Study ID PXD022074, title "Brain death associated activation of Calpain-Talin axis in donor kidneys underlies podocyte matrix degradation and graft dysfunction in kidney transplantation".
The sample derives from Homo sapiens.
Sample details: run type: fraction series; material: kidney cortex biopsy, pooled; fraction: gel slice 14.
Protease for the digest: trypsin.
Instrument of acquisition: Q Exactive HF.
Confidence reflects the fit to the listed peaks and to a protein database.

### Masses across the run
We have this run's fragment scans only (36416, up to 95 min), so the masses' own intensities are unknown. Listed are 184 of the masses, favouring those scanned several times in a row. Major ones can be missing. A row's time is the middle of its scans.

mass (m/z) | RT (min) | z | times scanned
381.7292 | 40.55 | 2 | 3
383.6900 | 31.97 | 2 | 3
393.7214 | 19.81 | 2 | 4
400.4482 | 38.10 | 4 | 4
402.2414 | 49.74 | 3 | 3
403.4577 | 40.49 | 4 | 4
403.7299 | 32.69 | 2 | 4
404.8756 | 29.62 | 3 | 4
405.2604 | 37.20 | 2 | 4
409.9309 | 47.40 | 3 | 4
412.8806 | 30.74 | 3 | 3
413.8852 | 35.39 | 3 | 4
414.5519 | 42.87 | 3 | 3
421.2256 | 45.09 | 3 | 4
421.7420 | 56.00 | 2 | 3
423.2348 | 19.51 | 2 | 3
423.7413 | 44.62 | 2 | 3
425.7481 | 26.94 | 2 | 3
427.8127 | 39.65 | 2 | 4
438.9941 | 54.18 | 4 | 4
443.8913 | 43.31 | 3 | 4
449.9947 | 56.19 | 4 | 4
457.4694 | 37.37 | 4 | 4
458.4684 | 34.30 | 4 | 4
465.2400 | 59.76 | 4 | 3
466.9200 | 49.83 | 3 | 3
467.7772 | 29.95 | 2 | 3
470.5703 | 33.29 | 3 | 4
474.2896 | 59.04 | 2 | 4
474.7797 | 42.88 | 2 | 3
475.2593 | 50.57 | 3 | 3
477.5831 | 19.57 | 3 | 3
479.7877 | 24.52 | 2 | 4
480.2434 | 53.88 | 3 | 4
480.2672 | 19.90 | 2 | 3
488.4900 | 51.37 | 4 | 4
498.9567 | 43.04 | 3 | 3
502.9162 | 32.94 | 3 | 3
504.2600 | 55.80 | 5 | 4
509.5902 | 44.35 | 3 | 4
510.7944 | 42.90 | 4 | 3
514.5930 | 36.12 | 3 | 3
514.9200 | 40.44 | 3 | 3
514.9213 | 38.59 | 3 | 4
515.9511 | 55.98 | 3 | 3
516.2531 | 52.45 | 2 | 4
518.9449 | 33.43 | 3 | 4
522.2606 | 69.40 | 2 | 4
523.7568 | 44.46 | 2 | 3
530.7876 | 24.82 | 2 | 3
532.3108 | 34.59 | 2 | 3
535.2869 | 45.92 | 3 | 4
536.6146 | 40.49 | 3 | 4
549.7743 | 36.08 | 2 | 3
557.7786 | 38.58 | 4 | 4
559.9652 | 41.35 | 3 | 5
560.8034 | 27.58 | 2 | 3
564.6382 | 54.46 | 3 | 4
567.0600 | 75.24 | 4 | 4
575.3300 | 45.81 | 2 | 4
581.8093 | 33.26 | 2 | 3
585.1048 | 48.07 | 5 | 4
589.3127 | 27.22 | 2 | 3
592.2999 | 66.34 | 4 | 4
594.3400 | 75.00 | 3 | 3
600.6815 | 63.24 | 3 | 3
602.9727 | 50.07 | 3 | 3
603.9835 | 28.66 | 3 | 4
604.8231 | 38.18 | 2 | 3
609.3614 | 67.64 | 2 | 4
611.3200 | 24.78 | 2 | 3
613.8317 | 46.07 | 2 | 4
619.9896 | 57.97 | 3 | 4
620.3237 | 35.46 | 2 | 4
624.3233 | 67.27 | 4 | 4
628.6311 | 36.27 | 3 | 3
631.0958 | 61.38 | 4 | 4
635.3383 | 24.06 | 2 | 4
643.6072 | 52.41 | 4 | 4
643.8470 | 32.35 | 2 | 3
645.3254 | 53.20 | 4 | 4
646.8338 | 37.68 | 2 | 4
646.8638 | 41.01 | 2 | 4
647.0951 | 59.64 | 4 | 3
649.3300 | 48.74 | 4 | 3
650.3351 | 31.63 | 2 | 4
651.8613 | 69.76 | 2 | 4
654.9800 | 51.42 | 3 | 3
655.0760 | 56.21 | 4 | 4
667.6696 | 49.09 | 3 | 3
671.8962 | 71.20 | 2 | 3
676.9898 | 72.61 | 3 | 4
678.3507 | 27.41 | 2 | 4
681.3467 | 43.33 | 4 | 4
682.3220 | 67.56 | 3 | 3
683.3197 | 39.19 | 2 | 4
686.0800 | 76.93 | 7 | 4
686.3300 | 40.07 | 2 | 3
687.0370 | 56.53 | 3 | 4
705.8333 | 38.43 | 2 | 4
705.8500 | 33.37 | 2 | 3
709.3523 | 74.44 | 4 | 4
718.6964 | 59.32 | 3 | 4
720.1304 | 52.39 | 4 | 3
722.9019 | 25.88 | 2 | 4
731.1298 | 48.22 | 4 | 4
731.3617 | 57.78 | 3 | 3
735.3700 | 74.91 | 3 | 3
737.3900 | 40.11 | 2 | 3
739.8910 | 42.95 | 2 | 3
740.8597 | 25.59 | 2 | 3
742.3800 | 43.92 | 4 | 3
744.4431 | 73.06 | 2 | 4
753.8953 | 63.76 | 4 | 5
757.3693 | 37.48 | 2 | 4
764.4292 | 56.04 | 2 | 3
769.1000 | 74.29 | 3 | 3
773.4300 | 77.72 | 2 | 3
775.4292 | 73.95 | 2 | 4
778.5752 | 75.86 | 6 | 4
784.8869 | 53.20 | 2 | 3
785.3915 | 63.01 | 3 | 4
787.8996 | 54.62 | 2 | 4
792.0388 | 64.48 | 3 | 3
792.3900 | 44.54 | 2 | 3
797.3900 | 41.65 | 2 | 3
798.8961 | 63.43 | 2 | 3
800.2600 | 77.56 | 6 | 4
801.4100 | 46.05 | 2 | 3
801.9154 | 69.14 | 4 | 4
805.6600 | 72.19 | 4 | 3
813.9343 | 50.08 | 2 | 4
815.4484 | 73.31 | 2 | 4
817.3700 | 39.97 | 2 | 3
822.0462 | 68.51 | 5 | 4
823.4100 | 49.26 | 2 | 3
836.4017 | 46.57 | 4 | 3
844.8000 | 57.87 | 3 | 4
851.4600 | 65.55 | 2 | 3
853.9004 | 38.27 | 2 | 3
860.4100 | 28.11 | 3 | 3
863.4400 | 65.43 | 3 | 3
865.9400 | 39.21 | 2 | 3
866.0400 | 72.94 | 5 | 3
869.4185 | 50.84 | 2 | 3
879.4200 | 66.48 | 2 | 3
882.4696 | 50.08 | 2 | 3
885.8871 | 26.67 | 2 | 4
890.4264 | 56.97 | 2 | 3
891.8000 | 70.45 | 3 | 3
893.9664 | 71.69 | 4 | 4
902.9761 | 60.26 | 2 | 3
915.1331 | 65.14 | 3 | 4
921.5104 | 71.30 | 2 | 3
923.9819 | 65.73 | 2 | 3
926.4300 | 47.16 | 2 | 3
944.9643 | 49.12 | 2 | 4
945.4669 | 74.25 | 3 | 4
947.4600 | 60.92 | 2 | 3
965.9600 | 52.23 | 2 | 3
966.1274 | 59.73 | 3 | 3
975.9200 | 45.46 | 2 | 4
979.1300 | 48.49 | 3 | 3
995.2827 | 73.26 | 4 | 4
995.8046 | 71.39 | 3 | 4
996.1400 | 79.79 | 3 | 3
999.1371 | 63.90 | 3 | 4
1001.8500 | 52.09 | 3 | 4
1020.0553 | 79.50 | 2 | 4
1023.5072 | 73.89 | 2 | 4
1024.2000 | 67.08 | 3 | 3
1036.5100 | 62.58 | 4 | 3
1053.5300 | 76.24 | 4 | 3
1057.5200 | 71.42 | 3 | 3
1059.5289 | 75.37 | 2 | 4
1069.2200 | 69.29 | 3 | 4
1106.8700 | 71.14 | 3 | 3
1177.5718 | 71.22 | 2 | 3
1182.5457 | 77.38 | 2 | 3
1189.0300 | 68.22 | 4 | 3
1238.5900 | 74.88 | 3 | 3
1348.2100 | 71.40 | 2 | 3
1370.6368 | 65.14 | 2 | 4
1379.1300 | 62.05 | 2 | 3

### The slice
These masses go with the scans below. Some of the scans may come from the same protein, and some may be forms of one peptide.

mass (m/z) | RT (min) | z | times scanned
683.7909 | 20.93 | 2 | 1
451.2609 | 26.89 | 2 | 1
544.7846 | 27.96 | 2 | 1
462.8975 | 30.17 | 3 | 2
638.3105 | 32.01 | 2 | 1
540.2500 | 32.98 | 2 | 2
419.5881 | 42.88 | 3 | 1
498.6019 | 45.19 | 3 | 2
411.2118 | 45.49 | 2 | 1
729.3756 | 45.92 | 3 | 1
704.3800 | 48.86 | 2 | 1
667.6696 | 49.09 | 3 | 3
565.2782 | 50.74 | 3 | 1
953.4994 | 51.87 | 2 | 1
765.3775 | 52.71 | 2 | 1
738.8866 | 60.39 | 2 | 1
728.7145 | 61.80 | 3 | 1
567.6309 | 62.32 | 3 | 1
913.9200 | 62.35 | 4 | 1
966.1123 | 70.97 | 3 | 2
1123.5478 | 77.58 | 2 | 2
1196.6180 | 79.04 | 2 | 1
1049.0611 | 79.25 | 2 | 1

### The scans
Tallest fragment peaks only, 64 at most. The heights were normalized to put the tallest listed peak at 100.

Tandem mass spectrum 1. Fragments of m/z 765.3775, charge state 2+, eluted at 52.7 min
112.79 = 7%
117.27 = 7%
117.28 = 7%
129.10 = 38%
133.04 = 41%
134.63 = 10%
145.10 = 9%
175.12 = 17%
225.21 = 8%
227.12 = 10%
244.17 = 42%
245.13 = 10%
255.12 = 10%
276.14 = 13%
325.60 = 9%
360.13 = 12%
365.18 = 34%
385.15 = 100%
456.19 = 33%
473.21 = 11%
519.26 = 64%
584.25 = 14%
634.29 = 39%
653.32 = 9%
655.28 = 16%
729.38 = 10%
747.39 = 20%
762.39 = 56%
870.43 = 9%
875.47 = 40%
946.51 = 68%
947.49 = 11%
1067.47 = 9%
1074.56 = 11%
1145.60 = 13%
Explained peaks: 133.04 = C(cam) immonium, 175.12 = y1, 360.13 = int C(+57.02)AQ, 385.15 = b3, 456.19 = b4, 519.26 = y4, 584.25 = b5, 634.29 = y5, 653.32 = y11 2+, 655.28 = b6, 762.39 = y6, 875.47 = y7, 946.51 = y8, 1074.56 = y9, 1145.60 = y10
Interpretation: (-17.03)-QLC(+57.02)AQALKDGWTR
How sure: secure
Not ruled out: n/a
Source protein: Mitochondrial enolase superfamily member 1 (ENOSF1, Q7L5Y1)

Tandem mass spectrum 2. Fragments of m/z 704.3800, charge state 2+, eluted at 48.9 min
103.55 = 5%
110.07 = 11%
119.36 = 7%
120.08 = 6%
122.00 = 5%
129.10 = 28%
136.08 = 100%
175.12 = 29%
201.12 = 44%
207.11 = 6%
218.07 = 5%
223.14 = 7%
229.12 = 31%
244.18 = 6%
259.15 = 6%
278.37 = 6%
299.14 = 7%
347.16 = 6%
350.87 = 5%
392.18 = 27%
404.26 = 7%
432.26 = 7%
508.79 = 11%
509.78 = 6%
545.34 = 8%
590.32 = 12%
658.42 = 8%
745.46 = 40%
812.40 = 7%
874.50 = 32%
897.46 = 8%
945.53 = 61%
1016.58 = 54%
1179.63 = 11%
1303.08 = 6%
Explained peaks: 136.08 = Y immonium, 175.12 = y1, 201.12 = a2, 229.12 = b2, 392.18 = b3, 432.26 = y3, 508.79 = y9 2+, 545.34 = y4, 590.32 = y10 2+, 658.42 = y5, 745.46 = y6, 874.50 = y7, 945.53 = y8, 1016.58 = y9, 1179.63 = y10
Interpretation: DLYAAESIIKER
How sure: secure
Not ruled out: n/a
Source protein: D-ribitol-5-phosphate cytidylyltransferase (CRPPA, A4D126)

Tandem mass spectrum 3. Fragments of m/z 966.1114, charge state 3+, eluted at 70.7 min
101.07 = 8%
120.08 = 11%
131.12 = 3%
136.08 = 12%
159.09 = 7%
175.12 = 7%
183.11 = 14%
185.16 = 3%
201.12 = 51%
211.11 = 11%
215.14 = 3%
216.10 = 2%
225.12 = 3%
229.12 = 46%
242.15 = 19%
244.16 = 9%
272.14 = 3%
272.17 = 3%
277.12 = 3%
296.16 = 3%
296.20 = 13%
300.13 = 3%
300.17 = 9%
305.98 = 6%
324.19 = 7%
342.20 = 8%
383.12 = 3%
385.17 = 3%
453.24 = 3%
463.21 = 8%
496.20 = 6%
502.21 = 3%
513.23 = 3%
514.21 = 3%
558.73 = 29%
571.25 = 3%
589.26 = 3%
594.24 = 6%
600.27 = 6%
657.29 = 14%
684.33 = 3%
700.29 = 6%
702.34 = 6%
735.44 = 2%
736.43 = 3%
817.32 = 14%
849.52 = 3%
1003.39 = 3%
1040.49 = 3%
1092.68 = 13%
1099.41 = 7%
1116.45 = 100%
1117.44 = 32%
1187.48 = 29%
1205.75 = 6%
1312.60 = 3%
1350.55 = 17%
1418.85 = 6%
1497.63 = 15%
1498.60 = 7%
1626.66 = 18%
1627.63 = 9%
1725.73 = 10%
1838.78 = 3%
Explained peaks: 101.07 = Q immonium, 120.08 = F immonium, 136.08 = Y immonium, 159.09 = W immonium, 175.12 = y1, 201.12 = a2, 211.11 = b2-H2O, 216.10 = int QS, 229.12 = b2, 242.15 = int IQ, 272.14 = int PW(+15.99)-CO, 272.17 = int LW-CO, 277.12 = int EF, 300.13 = int PW(+15.99), 300.17 = int LW, 324.19 = b3-H2O, 342.20 = b3, 463.21 = y3, 558.73 = y8 2+, 594.24 = y9 2+, 600.27 = y4, 657.29 = y5, 817.32 = y6, 1040.49 = b9-H2O, 1116.45 = y8, 1187.48 = y9, 1350.55 = y10, 1626.66 = y12, 1725.73 = y13
Interpretation: EVIQSDSLWLVEFYAPW(+15.99)C(+57.02)GHC(+57.02)QR
How sure: favoured
Not ruled out: EVIQSDSLWLVEFYAP(+15.99)WC(+57.02)GHC(+57.02)QR (outside chance)
Source protein: Protein disulfide-isomerase A6 (PDIA6, Q15084)

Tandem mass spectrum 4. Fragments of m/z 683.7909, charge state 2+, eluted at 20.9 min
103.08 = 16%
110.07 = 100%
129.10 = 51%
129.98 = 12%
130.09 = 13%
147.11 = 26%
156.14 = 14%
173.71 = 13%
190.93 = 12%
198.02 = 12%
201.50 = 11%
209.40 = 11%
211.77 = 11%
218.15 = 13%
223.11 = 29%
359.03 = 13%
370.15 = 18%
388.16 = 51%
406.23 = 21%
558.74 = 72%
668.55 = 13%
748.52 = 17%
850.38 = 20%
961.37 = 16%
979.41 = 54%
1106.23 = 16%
Explained peaks: 110.07 = H immonium, 129.10 = y1-H2O, 130.09 = y1-NH3, 147.11 = y1, 218.15 = y2, 223.11 = a2, 370.15 = b3-H2O, 388.16 = b3, 406.23 = y4, 558.74 = y10 2+, 850.38 = y8, 961.37 = b8, 979.41 = y9
Interpretation: SYHEEEADSTAK
How sure: secure
Not ruled out: n/a
Source protein: Cell cycle checkpoint control protein RAD9A (RAD9A, Q99638)

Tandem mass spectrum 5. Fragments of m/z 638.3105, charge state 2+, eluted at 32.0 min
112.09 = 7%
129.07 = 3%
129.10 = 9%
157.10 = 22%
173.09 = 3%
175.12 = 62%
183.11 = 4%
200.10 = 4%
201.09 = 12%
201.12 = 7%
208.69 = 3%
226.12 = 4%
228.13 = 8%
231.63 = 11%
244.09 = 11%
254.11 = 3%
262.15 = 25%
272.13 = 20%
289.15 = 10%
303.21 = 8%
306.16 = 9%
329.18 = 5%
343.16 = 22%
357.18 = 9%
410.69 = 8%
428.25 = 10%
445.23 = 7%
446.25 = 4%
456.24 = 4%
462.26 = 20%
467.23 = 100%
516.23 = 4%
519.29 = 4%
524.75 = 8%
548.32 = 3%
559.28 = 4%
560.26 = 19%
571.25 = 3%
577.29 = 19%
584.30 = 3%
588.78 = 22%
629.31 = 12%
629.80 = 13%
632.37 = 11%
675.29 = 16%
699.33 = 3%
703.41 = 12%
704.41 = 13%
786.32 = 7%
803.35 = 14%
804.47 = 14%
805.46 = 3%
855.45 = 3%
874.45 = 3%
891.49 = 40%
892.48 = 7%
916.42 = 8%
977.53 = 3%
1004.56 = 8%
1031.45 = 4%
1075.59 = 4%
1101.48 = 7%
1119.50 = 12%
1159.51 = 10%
Explained peaks: 112.09 = R-NH3 immonium, 129.07 = int GA, 129.10 = a2, 157.10 = b2, 175.12 = y1, 228.13 = b3, 244.09 = int QD, 343.16 = b4, 357.18 = int DLQ, 410.69 = y6 2+, 445.23 = y3-NH3, 456.24 = b5, 462.26 = y3, 467.23 = y7 2+, 516.23 = y8-NH3 2+, 524.75 = y8 2+, 559.28 = y4-H2O, 560.26 = y9 2+, 577.29 = y4, 584.30 = b6, 588.78 = y10 2+, 629.31 = precursor-H2O 2+, 629.80 = precursor-NH3 2+, 675.29 = y5-NH3, 699.33 = b7, 803.35 = y6-NH3, 916.42 = y7-NH3, 1031.45 = y8-NH3, 1159.51 = y10-NH3
Interpretation: VGADLQDDMRR
How sure: secure
Not ruled out: n/a
Source protein: Mitochondrial enolase superfamily member 1 (ENOSF1, Q7L5Y1)
Probably mixed in: EAALSTALSEKR, charge 2, m/z 638.35; its peaks: 201.09 = b2, 272.13 = b3, 303.21 = y2, 519.29 = y4, 632.37 = y5, 703.41 = y6, 891.49 = y8

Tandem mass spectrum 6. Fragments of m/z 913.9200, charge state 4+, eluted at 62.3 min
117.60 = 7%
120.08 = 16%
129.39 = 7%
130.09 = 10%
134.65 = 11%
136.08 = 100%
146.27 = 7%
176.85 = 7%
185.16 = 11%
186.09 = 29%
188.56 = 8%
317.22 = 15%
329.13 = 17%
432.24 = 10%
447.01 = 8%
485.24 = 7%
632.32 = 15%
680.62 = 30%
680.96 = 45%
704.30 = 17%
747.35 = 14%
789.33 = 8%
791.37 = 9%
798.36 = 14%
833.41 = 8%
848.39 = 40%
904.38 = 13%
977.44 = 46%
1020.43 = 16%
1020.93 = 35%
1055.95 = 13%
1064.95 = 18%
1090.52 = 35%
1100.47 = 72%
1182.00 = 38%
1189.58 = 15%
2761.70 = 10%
Explained peaks: 120.08 = F immonium, 130.09 = y1-NH3, 136.08 = Y immonium, 317.22 = y3, 432.24 = y4, 632.32 = y6, 747.35 = y7, 798.36 = b16 2+, 848.39 = y8, 904.38 = b18 2+, 977.44 = y9, 1020.43 = b20-H2O 2+, 1020.93 = b20-H2O 2+ isotope, 1055.95 = b21-H2O 2+, 1064.95 = b21 2+, 1090.52 = y10, 1100.47 = b22 2+, 1182.00 = b23 2+, 1189.58 = y11
Interpretation: FPTSLGGHGADAMHTDPDYSAAYVVIETDAEDGIK as its M+2 isotope
How sure: probable
Not ruled out: n/a
Source protein: Mitochondrial enolase superfamily member 1 (ENOSF1, Q7L5Y1)

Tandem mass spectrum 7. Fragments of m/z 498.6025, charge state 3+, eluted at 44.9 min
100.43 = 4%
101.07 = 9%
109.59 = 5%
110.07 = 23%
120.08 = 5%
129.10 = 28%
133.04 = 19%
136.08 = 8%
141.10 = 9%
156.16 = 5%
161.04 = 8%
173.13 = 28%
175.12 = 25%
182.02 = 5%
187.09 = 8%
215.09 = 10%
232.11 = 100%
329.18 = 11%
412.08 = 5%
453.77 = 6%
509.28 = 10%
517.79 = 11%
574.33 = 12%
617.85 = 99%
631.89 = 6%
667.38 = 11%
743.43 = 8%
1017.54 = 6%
Explained peaks: 101.07 = Q immonium, 133.04 = a1, 136.08 = Y immonium, 175.12 = y1, 232.11 = a2, 329.18 = int SIQ, 453.77 = y7 2+, 509.28 = y8-NH3 2+, 517.79 = y8 2+, 574.33 = y9 2+, 617.85 = y10 2+, 667.38 = y11 2+, 1017.54 = y8-NH3
Interpretation: C(+57.02)VSIQYLEAVRR
How sure: secure
Not ruled out: n/a
Source protein: Aminoacylase-1 (ACY1, Q03154)

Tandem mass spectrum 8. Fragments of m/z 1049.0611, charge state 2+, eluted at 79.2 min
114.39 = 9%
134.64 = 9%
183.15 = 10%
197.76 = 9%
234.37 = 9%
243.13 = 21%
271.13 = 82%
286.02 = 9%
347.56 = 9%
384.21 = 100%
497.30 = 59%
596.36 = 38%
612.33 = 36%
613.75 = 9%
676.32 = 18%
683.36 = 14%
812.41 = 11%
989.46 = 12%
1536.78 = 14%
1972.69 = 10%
Explained peaks: none made
Interpretation: none found

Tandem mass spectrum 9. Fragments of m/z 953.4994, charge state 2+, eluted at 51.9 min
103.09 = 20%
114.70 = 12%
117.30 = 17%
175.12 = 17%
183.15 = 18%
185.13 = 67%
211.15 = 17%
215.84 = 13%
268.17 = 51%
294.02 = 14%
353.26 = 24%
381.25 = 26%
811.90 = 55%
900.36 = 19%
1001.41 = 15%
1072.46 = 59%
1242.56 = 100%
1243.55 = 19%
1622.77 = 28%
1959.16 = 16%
Explained peaks: 175.12 = y1, 183.15 = int PL-CO, 185.13 = b2, 211.15 = int PL, 268.17 = int PLG, 353.26 = a4, 381.25 = b4, 811.90 = y15 2+, 900.36 = y7, 1001.41 = y8, 1072.46 = y9, 1242.56 = y11
Interpretation: ALVPLGIGIATGEQC(+57.02)HNR
How sure: probable
Not ruled out: n/a
Source protein: Mitochondrial enolase superfamily member 1 (ENOSF1, Q7L5Y1)

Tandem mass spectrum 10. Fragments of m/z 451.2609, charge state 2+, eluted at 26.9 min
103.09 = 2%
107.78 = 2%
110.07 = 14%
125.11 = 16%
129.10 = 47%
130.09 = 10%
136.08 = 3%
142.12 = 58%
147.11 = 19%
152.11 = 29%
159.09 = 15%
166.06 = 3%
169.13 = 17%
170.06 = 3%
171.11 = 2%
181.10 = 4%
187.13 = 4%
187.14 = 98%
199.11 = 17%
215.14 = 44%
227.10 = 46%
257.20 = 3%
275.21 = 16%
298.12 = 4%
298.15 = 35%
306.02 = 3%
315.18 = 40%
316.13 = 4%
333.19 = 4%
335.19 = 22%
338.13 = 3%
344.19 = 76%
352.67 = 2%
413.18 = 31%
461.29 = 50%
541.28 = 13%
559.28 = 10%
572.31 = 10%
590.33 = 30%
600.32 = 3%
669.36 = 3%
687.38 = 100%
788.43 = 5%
Explained peaks: 129.10 = y1-H2O, 130.09 = y1-NH3, 147.11 = y1, 159.09 = W immonium, 171.11 = int TP-CO, 181.10 = int TP-H2O, 187.14 = a2, 199.11 = int TP, 215.14 = b2, 227.10 = int PE, 257.20 = y2-H2O, 275.21 = y2, 298.12 = int EW-H2O, 315.18 = int WK, 316.13 = int EW, 335.19 = y5-H2O 2+, 344.19 = y5 2+, 413.18 = int PEW, 461.29 = y3, 541.28 = int PEWK, 572.31 = y4-H2O, 590.33 = y4, 687.38 = y5, 788.43 = y6
Interpretation: LTPEWKK
How sure: secure
Not ruled out: n/a
Source protein: Protein disulfide-isomerase A6 (PDIA6, Q15084)

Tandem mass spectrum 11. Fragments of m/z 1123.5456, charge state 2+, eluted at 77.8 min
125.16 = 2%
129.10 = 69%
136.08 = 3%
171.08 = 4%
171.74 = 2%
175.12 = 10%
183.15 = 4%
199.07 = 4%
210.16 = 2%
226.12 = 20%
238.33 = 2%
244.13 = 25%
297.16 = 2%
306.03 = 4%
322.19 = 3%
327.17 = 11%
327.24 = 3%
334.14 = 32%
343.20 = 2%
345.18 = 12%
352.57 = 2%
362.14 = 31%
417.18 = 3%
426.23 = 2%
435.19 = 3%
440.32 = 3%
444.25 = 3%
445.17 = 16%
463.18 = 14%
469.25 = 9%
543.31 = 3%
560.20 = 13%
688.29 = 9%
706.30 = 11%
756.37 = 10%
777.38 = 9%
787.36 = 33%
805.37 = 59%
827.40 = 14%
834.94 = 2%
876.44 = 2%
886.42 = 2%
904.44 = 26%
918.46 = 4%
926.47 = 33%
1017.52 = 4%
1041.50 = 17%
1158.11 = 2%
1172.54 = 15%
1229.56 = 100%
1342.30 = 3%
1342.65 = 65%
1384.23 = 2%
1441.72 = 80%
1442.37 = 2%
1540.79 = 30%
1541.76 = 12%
Explained peaks: 136.08 = Y immonium, 175.12 = y1, 322.19 = y2, 777.38 = a8, 787.36 = b8-H2O, 805.37 = b8, 904.44 = b9, 1017.52 = b10, 1229.56 = y11, 1342.65 = y12, 1441.72 = y13
Interpretation: LEGGVAYN(+0.98)VIPATMSASFDFR
How sure: uncertain
Not ruled out: n/a
Source protein: Aminoacylase-1 (ACY1, Q03154), if the peptide is right

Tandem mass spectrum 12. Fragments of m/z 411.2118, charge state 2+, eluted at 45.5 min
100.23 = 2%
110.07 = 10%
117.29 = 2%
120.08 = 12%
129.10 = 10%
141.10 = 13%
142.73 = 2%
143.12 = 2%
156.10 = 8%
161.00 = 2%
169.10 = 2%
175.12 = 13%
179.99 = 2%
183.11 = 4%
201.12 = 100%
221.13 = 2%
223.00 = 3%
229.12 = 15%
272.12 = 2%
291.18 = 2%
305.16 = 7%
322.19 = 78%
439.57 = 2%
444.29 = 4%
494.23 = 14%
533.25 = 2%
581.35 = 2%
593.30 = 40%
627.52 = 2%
Explained peaks: 120.08 = F immonium, 175.12 = y1, 201.12 = a2, 229.12 = b2, 272.12 = int VGD, 305.16 = y2-NH3, 322.19 = y2, 494.23 = y4, 593.30 = y5
Interpretation: DIVGDFR
How sure: probable
Not ruled out: n/a
Source protein: Mitochondrial enolase superfamily member 1 (ENOSF1, Q7L5Y1)

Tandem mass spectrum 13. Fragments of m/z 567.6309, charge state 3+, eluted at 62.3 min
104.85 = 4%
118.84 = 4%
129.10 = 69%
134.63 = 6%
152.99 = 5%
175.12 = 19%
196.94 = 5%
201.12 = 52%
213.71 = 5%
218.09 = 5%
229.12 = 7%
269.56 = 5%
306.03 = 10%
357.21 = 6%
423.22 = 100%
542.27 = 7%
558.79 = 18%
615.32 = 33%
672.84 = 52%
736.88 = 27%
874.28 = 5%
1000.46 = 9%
Explained peaks: 175.12 = y1, 201.12 = a2, 229.12 = b2, 357.21 = b3, 423.22 = y6 2+, 542.27 = y4, 558.79 = y9 2+, 615.32 = y10 2+, 672.84 = y11 2+, 736.88 = y12 2+, 1000.46 = y8-NH3
Interpretation: DLKDIVGDFRGFYR
How sure: secure
Not ruled out: n/a
Source protein: Mitochondrial enolase superfamily member 1 (ENOSF1, Q7L5Y1)

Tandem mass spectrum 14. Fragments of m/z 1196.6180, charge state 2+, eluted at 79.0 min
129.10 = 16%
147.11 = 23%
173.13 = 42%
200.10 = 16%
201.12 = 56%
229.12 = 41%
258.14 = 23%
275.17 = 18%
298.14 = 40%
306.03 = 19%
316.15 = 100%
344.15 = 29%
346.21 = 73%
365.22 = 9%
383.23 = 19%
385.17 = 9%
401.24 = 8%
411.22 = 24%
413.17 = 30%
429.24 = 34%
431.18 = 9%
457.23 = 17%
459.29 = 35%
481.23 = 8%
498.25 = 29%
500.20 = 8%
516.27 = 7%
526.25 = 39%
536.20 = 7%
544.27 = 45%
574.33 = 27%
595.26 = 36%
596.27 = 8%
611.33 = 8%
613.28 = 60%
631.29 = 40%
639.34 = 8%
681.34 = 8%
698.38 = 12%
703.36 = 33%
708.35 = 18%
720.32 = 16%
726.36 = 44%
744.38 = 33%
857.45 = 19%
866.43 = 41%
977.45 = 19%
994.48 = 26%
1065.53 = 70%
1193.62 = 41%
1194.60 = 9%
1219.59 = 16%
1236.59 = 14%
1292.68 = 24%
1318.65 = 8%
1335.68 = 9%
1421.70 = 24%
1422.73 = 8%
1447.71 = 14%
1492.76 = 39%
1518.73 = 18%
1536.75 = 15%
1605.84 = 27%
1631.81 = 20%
Explained peaks: none made
Interpretation: no peptide assigned

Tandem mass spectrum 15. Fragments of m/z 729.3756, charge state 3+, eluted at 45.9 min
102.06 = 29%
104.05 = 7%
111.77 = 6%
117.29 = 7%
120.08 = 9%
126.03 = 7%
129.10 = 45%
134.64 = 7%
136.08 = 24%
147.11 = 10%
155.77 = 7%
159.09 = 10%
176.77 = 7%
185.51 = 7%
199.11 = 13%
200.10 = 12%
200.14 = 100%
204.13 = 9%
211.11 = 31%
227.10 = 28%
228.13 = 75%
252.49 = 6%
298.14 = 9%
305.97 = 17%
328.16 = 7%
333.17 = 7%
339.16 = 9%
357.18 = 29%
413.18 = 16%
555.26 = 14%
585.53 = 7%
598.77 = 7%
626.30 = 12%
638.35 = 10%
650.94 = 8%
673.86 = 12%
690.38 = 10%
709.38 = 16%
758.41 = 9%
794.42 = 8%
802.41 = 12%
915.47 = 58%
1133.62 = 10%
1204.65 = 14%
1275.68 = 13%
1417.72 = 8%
Explained peaks: 102.06 = E immonium, 129.10 = y1-H2O, 147.11 = y1, 159.09 = W immonium, 199.11 = int EP-CO, 200.14 = a2, 204.13 = y2, 211.11 = b2-NH3, 227.10 = int EP, 228.13 = b2, 339.16 = b3-H2O, 357.18 = b3, 413.18 = int PEW, 638.35 = y12 2+, 673.86 = y13 2+, 690.38 = y6, 709.38 = y14 2+, 802.41 = y15 2+, 915.47 = y17 2+, 1133.62 = y10, 1204.65 = y11, 1275.68 = y12
Interpretation: NLEPEWAAAASEVKEQTKGK
How sure: secure
Not ruled out: n/a
Source protein: Protein disulfide-isomerase A6 (PDIA6, Q15084)

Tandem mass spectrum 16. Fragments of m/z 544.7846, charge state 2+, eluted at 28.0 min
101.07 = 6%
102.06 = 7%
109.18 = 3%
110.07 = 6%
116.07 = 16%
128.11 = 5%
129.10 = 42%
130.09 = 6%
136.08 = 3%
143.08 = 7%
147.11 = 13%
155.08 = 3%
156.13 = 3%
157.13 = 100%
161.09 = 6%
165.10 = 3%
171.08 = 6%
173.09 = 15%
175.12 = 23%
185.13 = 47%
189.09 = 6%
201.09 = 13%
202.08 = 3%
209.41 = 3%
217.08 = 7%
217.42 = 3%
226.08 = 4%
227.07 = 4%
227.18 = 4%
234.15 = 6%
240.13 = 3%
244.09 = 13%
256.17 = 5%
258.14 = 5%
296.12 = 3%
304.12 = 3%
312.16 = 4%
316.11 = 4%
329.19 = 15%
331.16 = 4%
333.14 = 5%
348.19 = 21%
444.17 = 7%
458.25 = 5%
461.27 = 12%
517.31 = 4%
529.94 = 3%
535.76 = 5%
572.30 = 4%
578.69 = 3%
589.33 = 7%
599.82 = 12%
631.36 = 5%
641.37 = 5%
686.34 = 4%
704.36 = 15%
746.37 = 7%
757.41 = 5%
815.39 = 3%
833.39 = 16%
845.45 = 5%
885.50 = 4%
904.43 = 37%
Explained peaks: 101.07 = Q immonium, 102.06 = E immonium, 129.10 = y1-H2O, 130.09 = y1-NH3, 147.11 = y1, 157.13 = a2, 173.09 = int AE-CO, 185.13 = b2, 201.09 = int AE, 202.08 = int NS, 234.15 = y2, 244.09 = int DQ, 256.17 = b3, 316.11 = int AED, 331.16 = y3-NH3, 348.19 = y3, 444.17 = int AEDQ, 461.27 = y4, 572.30 = y5-NH3, 589.33 = y5, 686.34 = y6-H2O, 704.36 = y6, 815.39 = y7-H2O, 833.39 = y7, 904.43 = y8
Interpretation: ALAEDQINSK
How sure: secure
Not ruled out: n/a
Source protein: D-ribitol-5-phosphate cytidylyltransferase (CRPPA, A4D126)

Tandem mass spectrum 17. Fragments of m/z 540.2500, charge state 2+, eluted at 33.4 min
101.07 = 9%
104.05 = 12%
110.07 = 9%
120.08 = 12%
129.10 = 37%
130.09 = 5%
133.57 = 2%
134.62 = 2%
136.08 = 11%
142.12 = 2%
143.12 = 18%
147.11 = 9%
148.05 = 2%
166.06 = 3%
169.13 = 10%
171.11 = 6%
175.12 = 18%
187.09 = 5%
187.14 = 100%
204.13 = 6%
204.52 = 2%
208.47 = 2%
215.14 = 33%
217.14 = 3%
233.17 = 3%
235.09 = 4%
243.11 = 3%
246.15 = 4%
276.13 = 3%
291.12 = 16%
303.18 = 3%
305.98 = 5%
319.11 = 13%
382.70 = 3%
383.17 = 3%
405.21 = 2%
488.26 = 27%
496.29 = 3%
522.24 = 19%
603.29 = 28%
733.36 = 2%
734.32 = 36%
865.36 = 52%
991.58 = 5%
Explained peaks: 101.07 = Q immonium, 104.05 = M immonium, 175.12 = y1, 187.14 = a2, 215.14 = b2, 243.11 = int NQ, 303.18 = y2, 488.26 = y4, 603.29 = y5, 734.32 = y6, 865.36 = y7
Interpretation: TLMMDANQR
How sure: secure
Not ruled out: n/a
Source protein: Mitochondrial enolase superfamily member 1 (ENOSF1, Q7L5Y1)

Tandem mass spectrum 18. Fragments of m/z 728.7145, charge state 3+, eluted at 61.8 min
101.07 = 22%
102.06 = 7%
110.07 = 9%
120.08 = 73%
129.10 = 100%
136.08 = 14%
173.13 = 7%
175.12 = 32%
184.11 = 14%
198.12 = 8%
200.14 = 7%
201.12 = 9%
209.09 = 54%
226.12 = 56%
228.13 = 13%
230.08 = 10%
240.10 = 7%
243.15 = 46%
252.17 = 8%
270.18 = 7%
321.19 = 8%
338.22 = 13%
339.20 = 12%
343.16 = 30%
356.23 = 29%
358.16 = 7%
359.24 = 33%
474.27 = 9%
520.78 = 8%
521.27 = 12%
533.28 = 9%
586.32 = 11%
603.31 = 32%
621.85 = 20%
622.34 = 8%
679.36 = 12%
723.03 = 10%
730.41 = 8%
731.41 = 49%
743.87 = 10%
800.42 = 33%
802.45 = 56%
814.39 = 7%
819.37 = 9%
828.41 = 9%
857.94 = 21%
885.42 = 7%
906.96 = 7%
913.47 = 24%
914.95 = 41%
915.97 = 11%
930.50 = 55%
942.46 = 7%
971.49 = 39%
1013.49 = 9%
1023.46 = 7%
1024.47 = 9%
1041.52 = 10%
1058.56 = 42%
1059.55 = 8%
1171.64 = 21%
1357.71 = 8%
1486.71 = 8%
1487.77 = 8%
Explained peaks: 101.07 = Q immonium, 102.06 = E immonium, 175.12 = y1, 200.14 = int AK, 226.12 = b2-NH3, 228.13 = int LN, 230.08 = int ND, 243.15 = b2, 338.22 = b3-H2O, 339.20 = b3-NH3, 343.16 = int LND, 356.23 = b3, 358.16 = int DLE, 359.24 = y3, 474.27 = y4, 520.78 = y9-H2O 2+, 521.27 = y9-NH3 2+, 586.32 = y10 2+, 603.31 = y5, 621.85 = y11 2+, 679.36 = y12 2+, 723.03 = precursor-NH3 3+, 731.41 = y6, 743.87 = y13 2+, 800.42 = y14 2+, 802.45 = y7, 857.94 = y15 2+, 913.47 = b16 2+, 914.95 = y16 2+, 930.50 = y8, 942.46 = b8, 971.49 = y17 2+, 1013.49 = b9, 1041.52 = y9-NH3, 1058.56 = y9, 1171.64 = y10, 1357.71 = y12
Interpretation: NKLNDLEDALQQAKEDLAR
How sure: secure
Not ruled out: n/a
Source protein: Keratin, type II cytoskeletal 1 (KRT1, P04264) (or a close relative), a common contaminant

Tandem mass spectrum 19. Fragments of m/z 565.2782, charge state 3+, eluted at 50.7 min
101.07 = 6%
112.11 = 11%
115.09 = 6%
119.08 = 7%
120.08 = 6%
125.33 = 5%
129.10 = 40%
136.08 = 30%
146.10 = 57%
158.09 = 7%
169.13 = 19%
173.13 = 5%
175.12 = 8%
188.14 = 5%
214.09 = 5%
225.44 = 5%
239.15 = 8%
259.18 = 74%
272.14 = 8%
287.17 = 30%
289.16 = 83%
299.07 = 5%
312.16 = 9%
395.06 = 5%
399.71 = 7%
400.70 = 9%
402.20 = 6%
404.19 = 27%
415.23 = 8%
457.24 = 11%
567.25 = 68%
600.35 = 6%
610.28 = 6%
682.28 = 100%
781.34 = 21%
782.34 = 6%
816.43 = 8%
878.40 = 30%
Explained peaks: 101.07 = Q immonium, 112.11 = a1, 120.08 = F immonium, 136.08 = Y immonium, 158.09 = y1-NH3, 175.12 = y1, 259.18 = a2, 272.14 = y3-NH3, 287.17 = b2, 289.16 = y3, 312.16 = int PVD, 399.71 = b7-H2O 2+, 402.20 = int KGES, 404.19 = y4, 415.23 = b3, 457.24 = b8 2+, 567.25 = y5, 600.35 = b5, 682.28 = y6, 781.34 = y7, 816.43 = b7, 878.40 = y8
Interpretation: (+26.02)-IFQKGESPVDYDGGR
How sure: probable
Not ruled out: n/a
Source protein: Protein disulfide-isomerase A6 (PDIA6, Q15084)

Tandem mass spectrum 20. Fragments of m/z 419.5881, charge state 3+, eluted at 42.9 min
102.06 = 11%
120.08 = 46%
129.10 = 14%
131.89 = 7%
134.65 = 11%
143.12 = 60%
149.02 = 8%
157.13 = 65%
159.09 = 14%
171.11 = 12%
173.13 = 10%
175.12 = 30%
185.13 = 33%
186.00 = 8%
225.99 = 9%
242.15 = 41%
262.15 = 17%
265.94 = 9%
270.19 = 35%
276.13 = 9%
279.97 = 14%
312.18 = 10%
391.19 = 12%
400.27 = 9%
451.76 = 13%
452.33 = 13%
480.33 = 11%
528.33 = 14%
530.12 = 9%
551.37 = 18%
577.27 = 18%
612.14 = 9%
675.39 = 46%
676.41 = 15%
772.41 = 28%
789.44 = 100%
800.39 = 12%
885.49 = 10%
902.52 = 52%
Explained peaks: 120.08 = F immonium, 129.10 = y1-H2O, 143.12 = int GI-CO, 157.13 = a2, 171.11 = int GI, 185.13 = b2, 242.15 = b3, 276.13 = int FQ, 400.27 = y3, 451.76 = y7 2+, 528.33 = y4, 675.39 = y5, 772.41 = y6-NH3, 789.44 = y6, 885.49 = y7-NH3, 902.52 = y7
Interpretation: LAGIINFQRPK
How sure: secure
Not ruled out: n/a
Source protein: 26S proteasome non-ATPase regulatory subunit 12 (PSMD12, O00232)

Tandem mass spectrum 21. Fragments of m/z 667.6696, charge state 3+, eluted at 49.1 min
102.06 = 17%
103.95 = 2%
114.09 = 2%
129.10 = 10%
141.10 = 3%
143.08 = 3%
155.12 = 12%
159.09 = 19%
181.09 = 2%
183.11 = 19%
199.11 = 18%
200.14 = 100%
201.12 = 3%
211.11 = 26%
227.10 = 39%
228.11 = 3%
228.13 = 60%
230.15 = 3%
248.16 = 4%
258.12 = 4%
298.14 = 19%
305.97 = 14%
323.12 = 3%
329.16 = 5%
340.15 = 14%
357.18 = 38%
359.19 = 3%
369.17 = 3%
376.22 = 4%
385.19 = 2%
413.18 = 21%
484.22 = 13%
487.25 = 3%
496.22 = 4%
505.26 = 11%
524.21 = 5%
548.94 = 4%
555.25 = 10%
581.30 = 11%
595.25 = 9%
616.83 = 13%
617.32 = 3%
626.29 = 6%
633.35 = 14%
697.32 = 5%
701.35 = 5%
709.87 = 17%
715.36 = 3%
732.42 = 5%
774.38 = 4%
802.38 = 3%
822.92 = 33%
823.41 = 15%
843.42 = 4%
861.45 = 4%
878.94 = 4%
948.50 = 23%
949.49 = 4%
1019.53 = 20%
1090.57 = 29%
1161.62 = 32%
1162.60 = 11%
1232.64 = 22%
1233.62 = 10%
Compared with scan 15, the neutral mass is about 185.12 Da lighter. Shared peaks include that scan's b2 and b3. Moved by the same mass, divided by the ion's charge: that scan's y6 to 505.26 (y4 here), y10 to 948.50 (y8 here), y11 to 1019.53 (y9 here), y12 to 1090.57 (y10 here), y13 2+ to 581.30 (y11 2+ here).
Explained peaks: 102.06 = E immonium, 129.10 = y1-H2O, 143.08 = int AA, 159.09 = W immonium, 199.11 = int EP-CO, 200.14 = a2, 211.11 = b2-NH3, 227.10 = int EP, 228.13 = b2, 230.15 = y2-H2O, 248.16 = y2, 258.12 = int WA, 329.16 = int WAA, 340.15 = b3-NH3, 357.18 = b3, 359.19 = y3-NH3, 376.22 = y3, 413.18 = int PEW, 484.22 = int PEWA, 487.25 = y4-H2O, 505.26 = y4, 555.25 = int PEWAA, 581.30 = y11 2+, 616.83 = y12 2+, 626.29 = int PEWAAA, 633.35 = y5, 701.35 = y13-NH3 2+, 709.87 = y13 2+, 732.42 = y6, 774.38 = y14 2+, 822.92 = y15 2+, 861.45 = y7, 948.50 = y8, 1019.53 = y9, 1090.57 = y10, 1161.62 = y11, 1232.64 = y12
Interpretation: NLEPEWAAAASEVKEQTK
How sure: secure
Not ruled out: n/a
Source protein: Protein disulfide-isomerase A6 (PDIA6, Q15084)

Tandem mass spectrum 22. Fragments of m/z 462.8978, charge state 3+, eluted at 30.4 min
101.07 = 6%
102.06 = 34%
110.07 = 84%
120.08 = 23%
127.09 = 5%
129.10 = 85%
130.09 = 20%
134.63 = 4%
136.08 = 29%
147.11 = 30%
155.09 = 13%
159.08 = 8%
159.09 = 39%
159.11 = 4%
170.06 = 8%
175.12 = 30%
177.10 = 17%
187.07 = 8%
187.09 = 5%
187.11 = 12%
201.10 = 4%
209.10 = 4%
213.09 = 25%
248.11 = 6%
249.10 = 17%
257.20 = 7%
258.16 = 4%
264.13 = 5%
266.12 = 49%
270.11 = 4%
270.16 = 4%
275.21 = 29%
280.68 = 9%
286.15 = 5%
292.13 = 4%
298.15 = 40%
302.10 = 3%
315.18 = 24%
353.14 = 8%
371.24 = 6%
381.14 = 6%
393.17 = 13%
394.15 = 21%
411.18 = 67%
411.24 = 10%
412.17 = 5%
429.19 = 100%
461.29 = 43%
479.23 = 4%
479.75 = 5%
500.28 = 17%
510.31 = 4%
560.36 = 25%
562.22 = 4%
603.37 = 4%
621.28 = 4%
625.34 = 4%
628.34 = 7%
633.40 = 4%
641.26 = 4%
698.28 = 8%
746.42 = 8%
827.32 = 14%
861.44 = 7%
Explained peaks: 101.07 = Q immonium, 102.06 = E immonium, 110.07 = H immonium, 129.10 = y1-H2O, 130.09 = y1-NH3, 136.08 = Y immonium, 147.11 = y1, 159.08 = int GE-CO, 159.09 = W immonium, 187.07 = int GE, 213.09 = int PD, 248.11 = b2-H2O, 249.10 = b2-NH3, 257.20 = y2-H2O, 264.13 = int QY-CO, 266.12 = b2, 270.11 = int PDG, 275.21 = y2, 280.68 = y4 2+, 286.15 = int VW, 292.13 = int QY, 302.10 = int DGE, 315.18 = int WK, 411.18 = b3-H2O, 429.19 = b3, 461.29 = y3, 479.75 = y8 2+, 560.36 = y4, 641.26 = b5, 698.28 = b6, 746.42 = y6, 827.32 = b7, 861.44 = y7
Interpretation: HQYPDGEVWKK
How sure: secure
Not ruled out: n/a
Source protein: Mitochondrial enolase superfamily member 1 (ENOSF1, Q7L5Y1)

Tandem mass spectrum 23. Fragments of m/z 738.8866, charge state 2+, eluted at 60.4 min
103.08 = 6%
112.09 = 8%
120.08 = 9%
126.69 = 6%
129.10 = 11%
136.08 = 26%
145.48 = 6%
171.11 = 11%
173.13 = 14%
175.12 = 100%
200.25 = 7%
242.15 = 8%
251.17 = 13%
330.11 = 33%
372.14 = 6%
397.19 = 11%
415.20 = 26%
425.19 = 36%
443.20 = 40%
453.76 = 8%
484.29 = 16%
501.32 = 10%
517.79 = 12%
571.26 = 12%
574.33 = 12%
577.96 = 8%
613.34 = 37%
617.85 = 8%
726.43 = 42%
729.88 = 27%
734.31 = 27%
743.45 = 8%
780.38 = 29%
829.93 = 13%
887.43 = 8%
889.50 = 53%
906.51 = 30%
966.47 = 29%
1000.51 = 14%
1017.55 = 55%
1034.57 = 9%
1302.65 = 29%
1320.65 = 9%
Compared with scan 7, the neutral mass is about 17.03 Da lighter. The peaks in common include scan 7's y1, y7 2+, y8 2+, y9 2+ and y10 2+.
Explained peaks: 112.09 = R-NH3 immonium, 136.08 = Y immonium, 171.11 = int AV, 175.12 = y1, 242.15 = int IQ, 330.11 = b3, 415.20 = a4, 425.19 = b4-H2O, 443.20 = b4, 453.76 = y7 2+, 484.29 = y4-NH3, 501.32 = y4, 517.79 = y8 2+, 571.26 = b5, 574.33 = y9 2+, 613.34 = y5-NH3, 617.85 = y10 2+, 726.43 = y6-NH3, 729.88 = precursor-H2O 2+, 734.31 = b6, 743.45 = y6, 889.50 = y7-NH3, 906.51 = y7, 1017.55 = y8-NH3, 1034.57 = y8, 1302.65 = b11
Interpretation: C(+39.99)VSIQYLEAVRR
How sure: favoured
Not ruled out: n/a
Source protein: Aminoacylase-1 (ACY1, Q03154), if the peptide is right

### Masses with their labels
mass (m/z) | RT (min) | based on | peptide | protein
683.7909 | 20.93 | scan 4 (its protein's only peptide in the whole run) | SYHEEEADSTAK | RAD9A (rests on one peptide)
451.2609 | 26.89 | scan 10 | LTPEWKK | PDIA6
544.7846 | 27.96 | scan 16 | ALAEDQINSK | CRPPA
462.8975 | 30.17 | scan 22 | HQYPDGEVWKK | ENOSF1
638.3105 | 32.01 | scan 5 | VGADLQDDMRR | ENOSF1
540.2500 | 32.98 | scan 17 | TLMMDANQR | ENOSF1
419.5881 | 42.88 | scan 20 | LAGIINFQRPK | PSMD12
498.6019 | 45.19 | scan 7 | C(+57.02)VSIQYLEAVRR | ACY1
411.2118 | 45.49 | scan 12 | DIVGDFR | ENOSF1
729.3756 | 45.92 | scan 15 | NLEPEWAAAASEVKEQTKGK | PDIA6
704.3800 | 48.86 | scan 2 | DLYAAESIIKER | CRPPA
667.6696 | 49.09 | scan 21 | NLEPEWAAAASEVKEQTK | PDIA6
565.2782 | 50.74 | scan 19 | (+26.02)-IFQKGESPVDYDGGR | PDIA6
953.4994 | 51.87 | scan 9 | ALVPLGIGIATGEQC(+57.02)HNR | ENOSF1
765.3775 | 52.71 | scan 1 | (-17.03)-QLC(+57.02)AQALKDGWTR | ENOSF1
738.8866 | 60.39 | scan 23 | C(+39.99)VSIQYLEAVRR (uncertain) | ACY1, if the peptide is right
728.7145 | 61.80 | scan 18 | NKLNDLEDALQQAKEDLAR | KRT1 (or a close relative), a contaminant
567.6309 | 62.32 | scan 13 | DLKDIVGDFRGFYR | ENOSF1
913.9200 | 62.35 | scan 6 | FPTSLGGHGADAMHTDPDYSAAYVVIETDAEDGIK as its M+2 isotope | ENOSF1
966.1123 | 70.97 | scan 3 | EVIQSDSLWLVEFYAPW(+15.99)C(+57.02)GHC(+57.02)QR (site uncertain) | PDIA6
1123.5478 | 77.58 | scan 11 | LEGGVAYN(+0.98)VIPATMSASFDFR (uncertain) | ACY1, if the peptide is right
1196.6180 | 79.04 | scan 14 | unlabelled | -
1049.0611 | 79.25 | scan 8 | unlabelled | -

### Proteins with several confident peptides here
- Scans 1, 5, 6, 9, 12, 13, 17 and 22: 8 peptides of Mitochondrial enolase superfamily member 1 (ENOSF1, Q7L5Y1). These scans cover residues 16-50, 80-93, 206-218, 223-233, 246-254, 293-310 and 426-436 of its 443 residues.
- Scans 2 and 16: 2 peptides of D-ribitol-5-phosphate cytidylyltransferase (CRPPA, A4D126). These scans cover residues 136-145 and 269-280 of its 451 residues.
- Scans 3, 10, 15, 19 and 21: 5 peptides of Protein disulfide-isomerase A6 (PDIA6, Q15084). These scans cover residues 38-67, 195-214 and 242-256 of its 440 residues.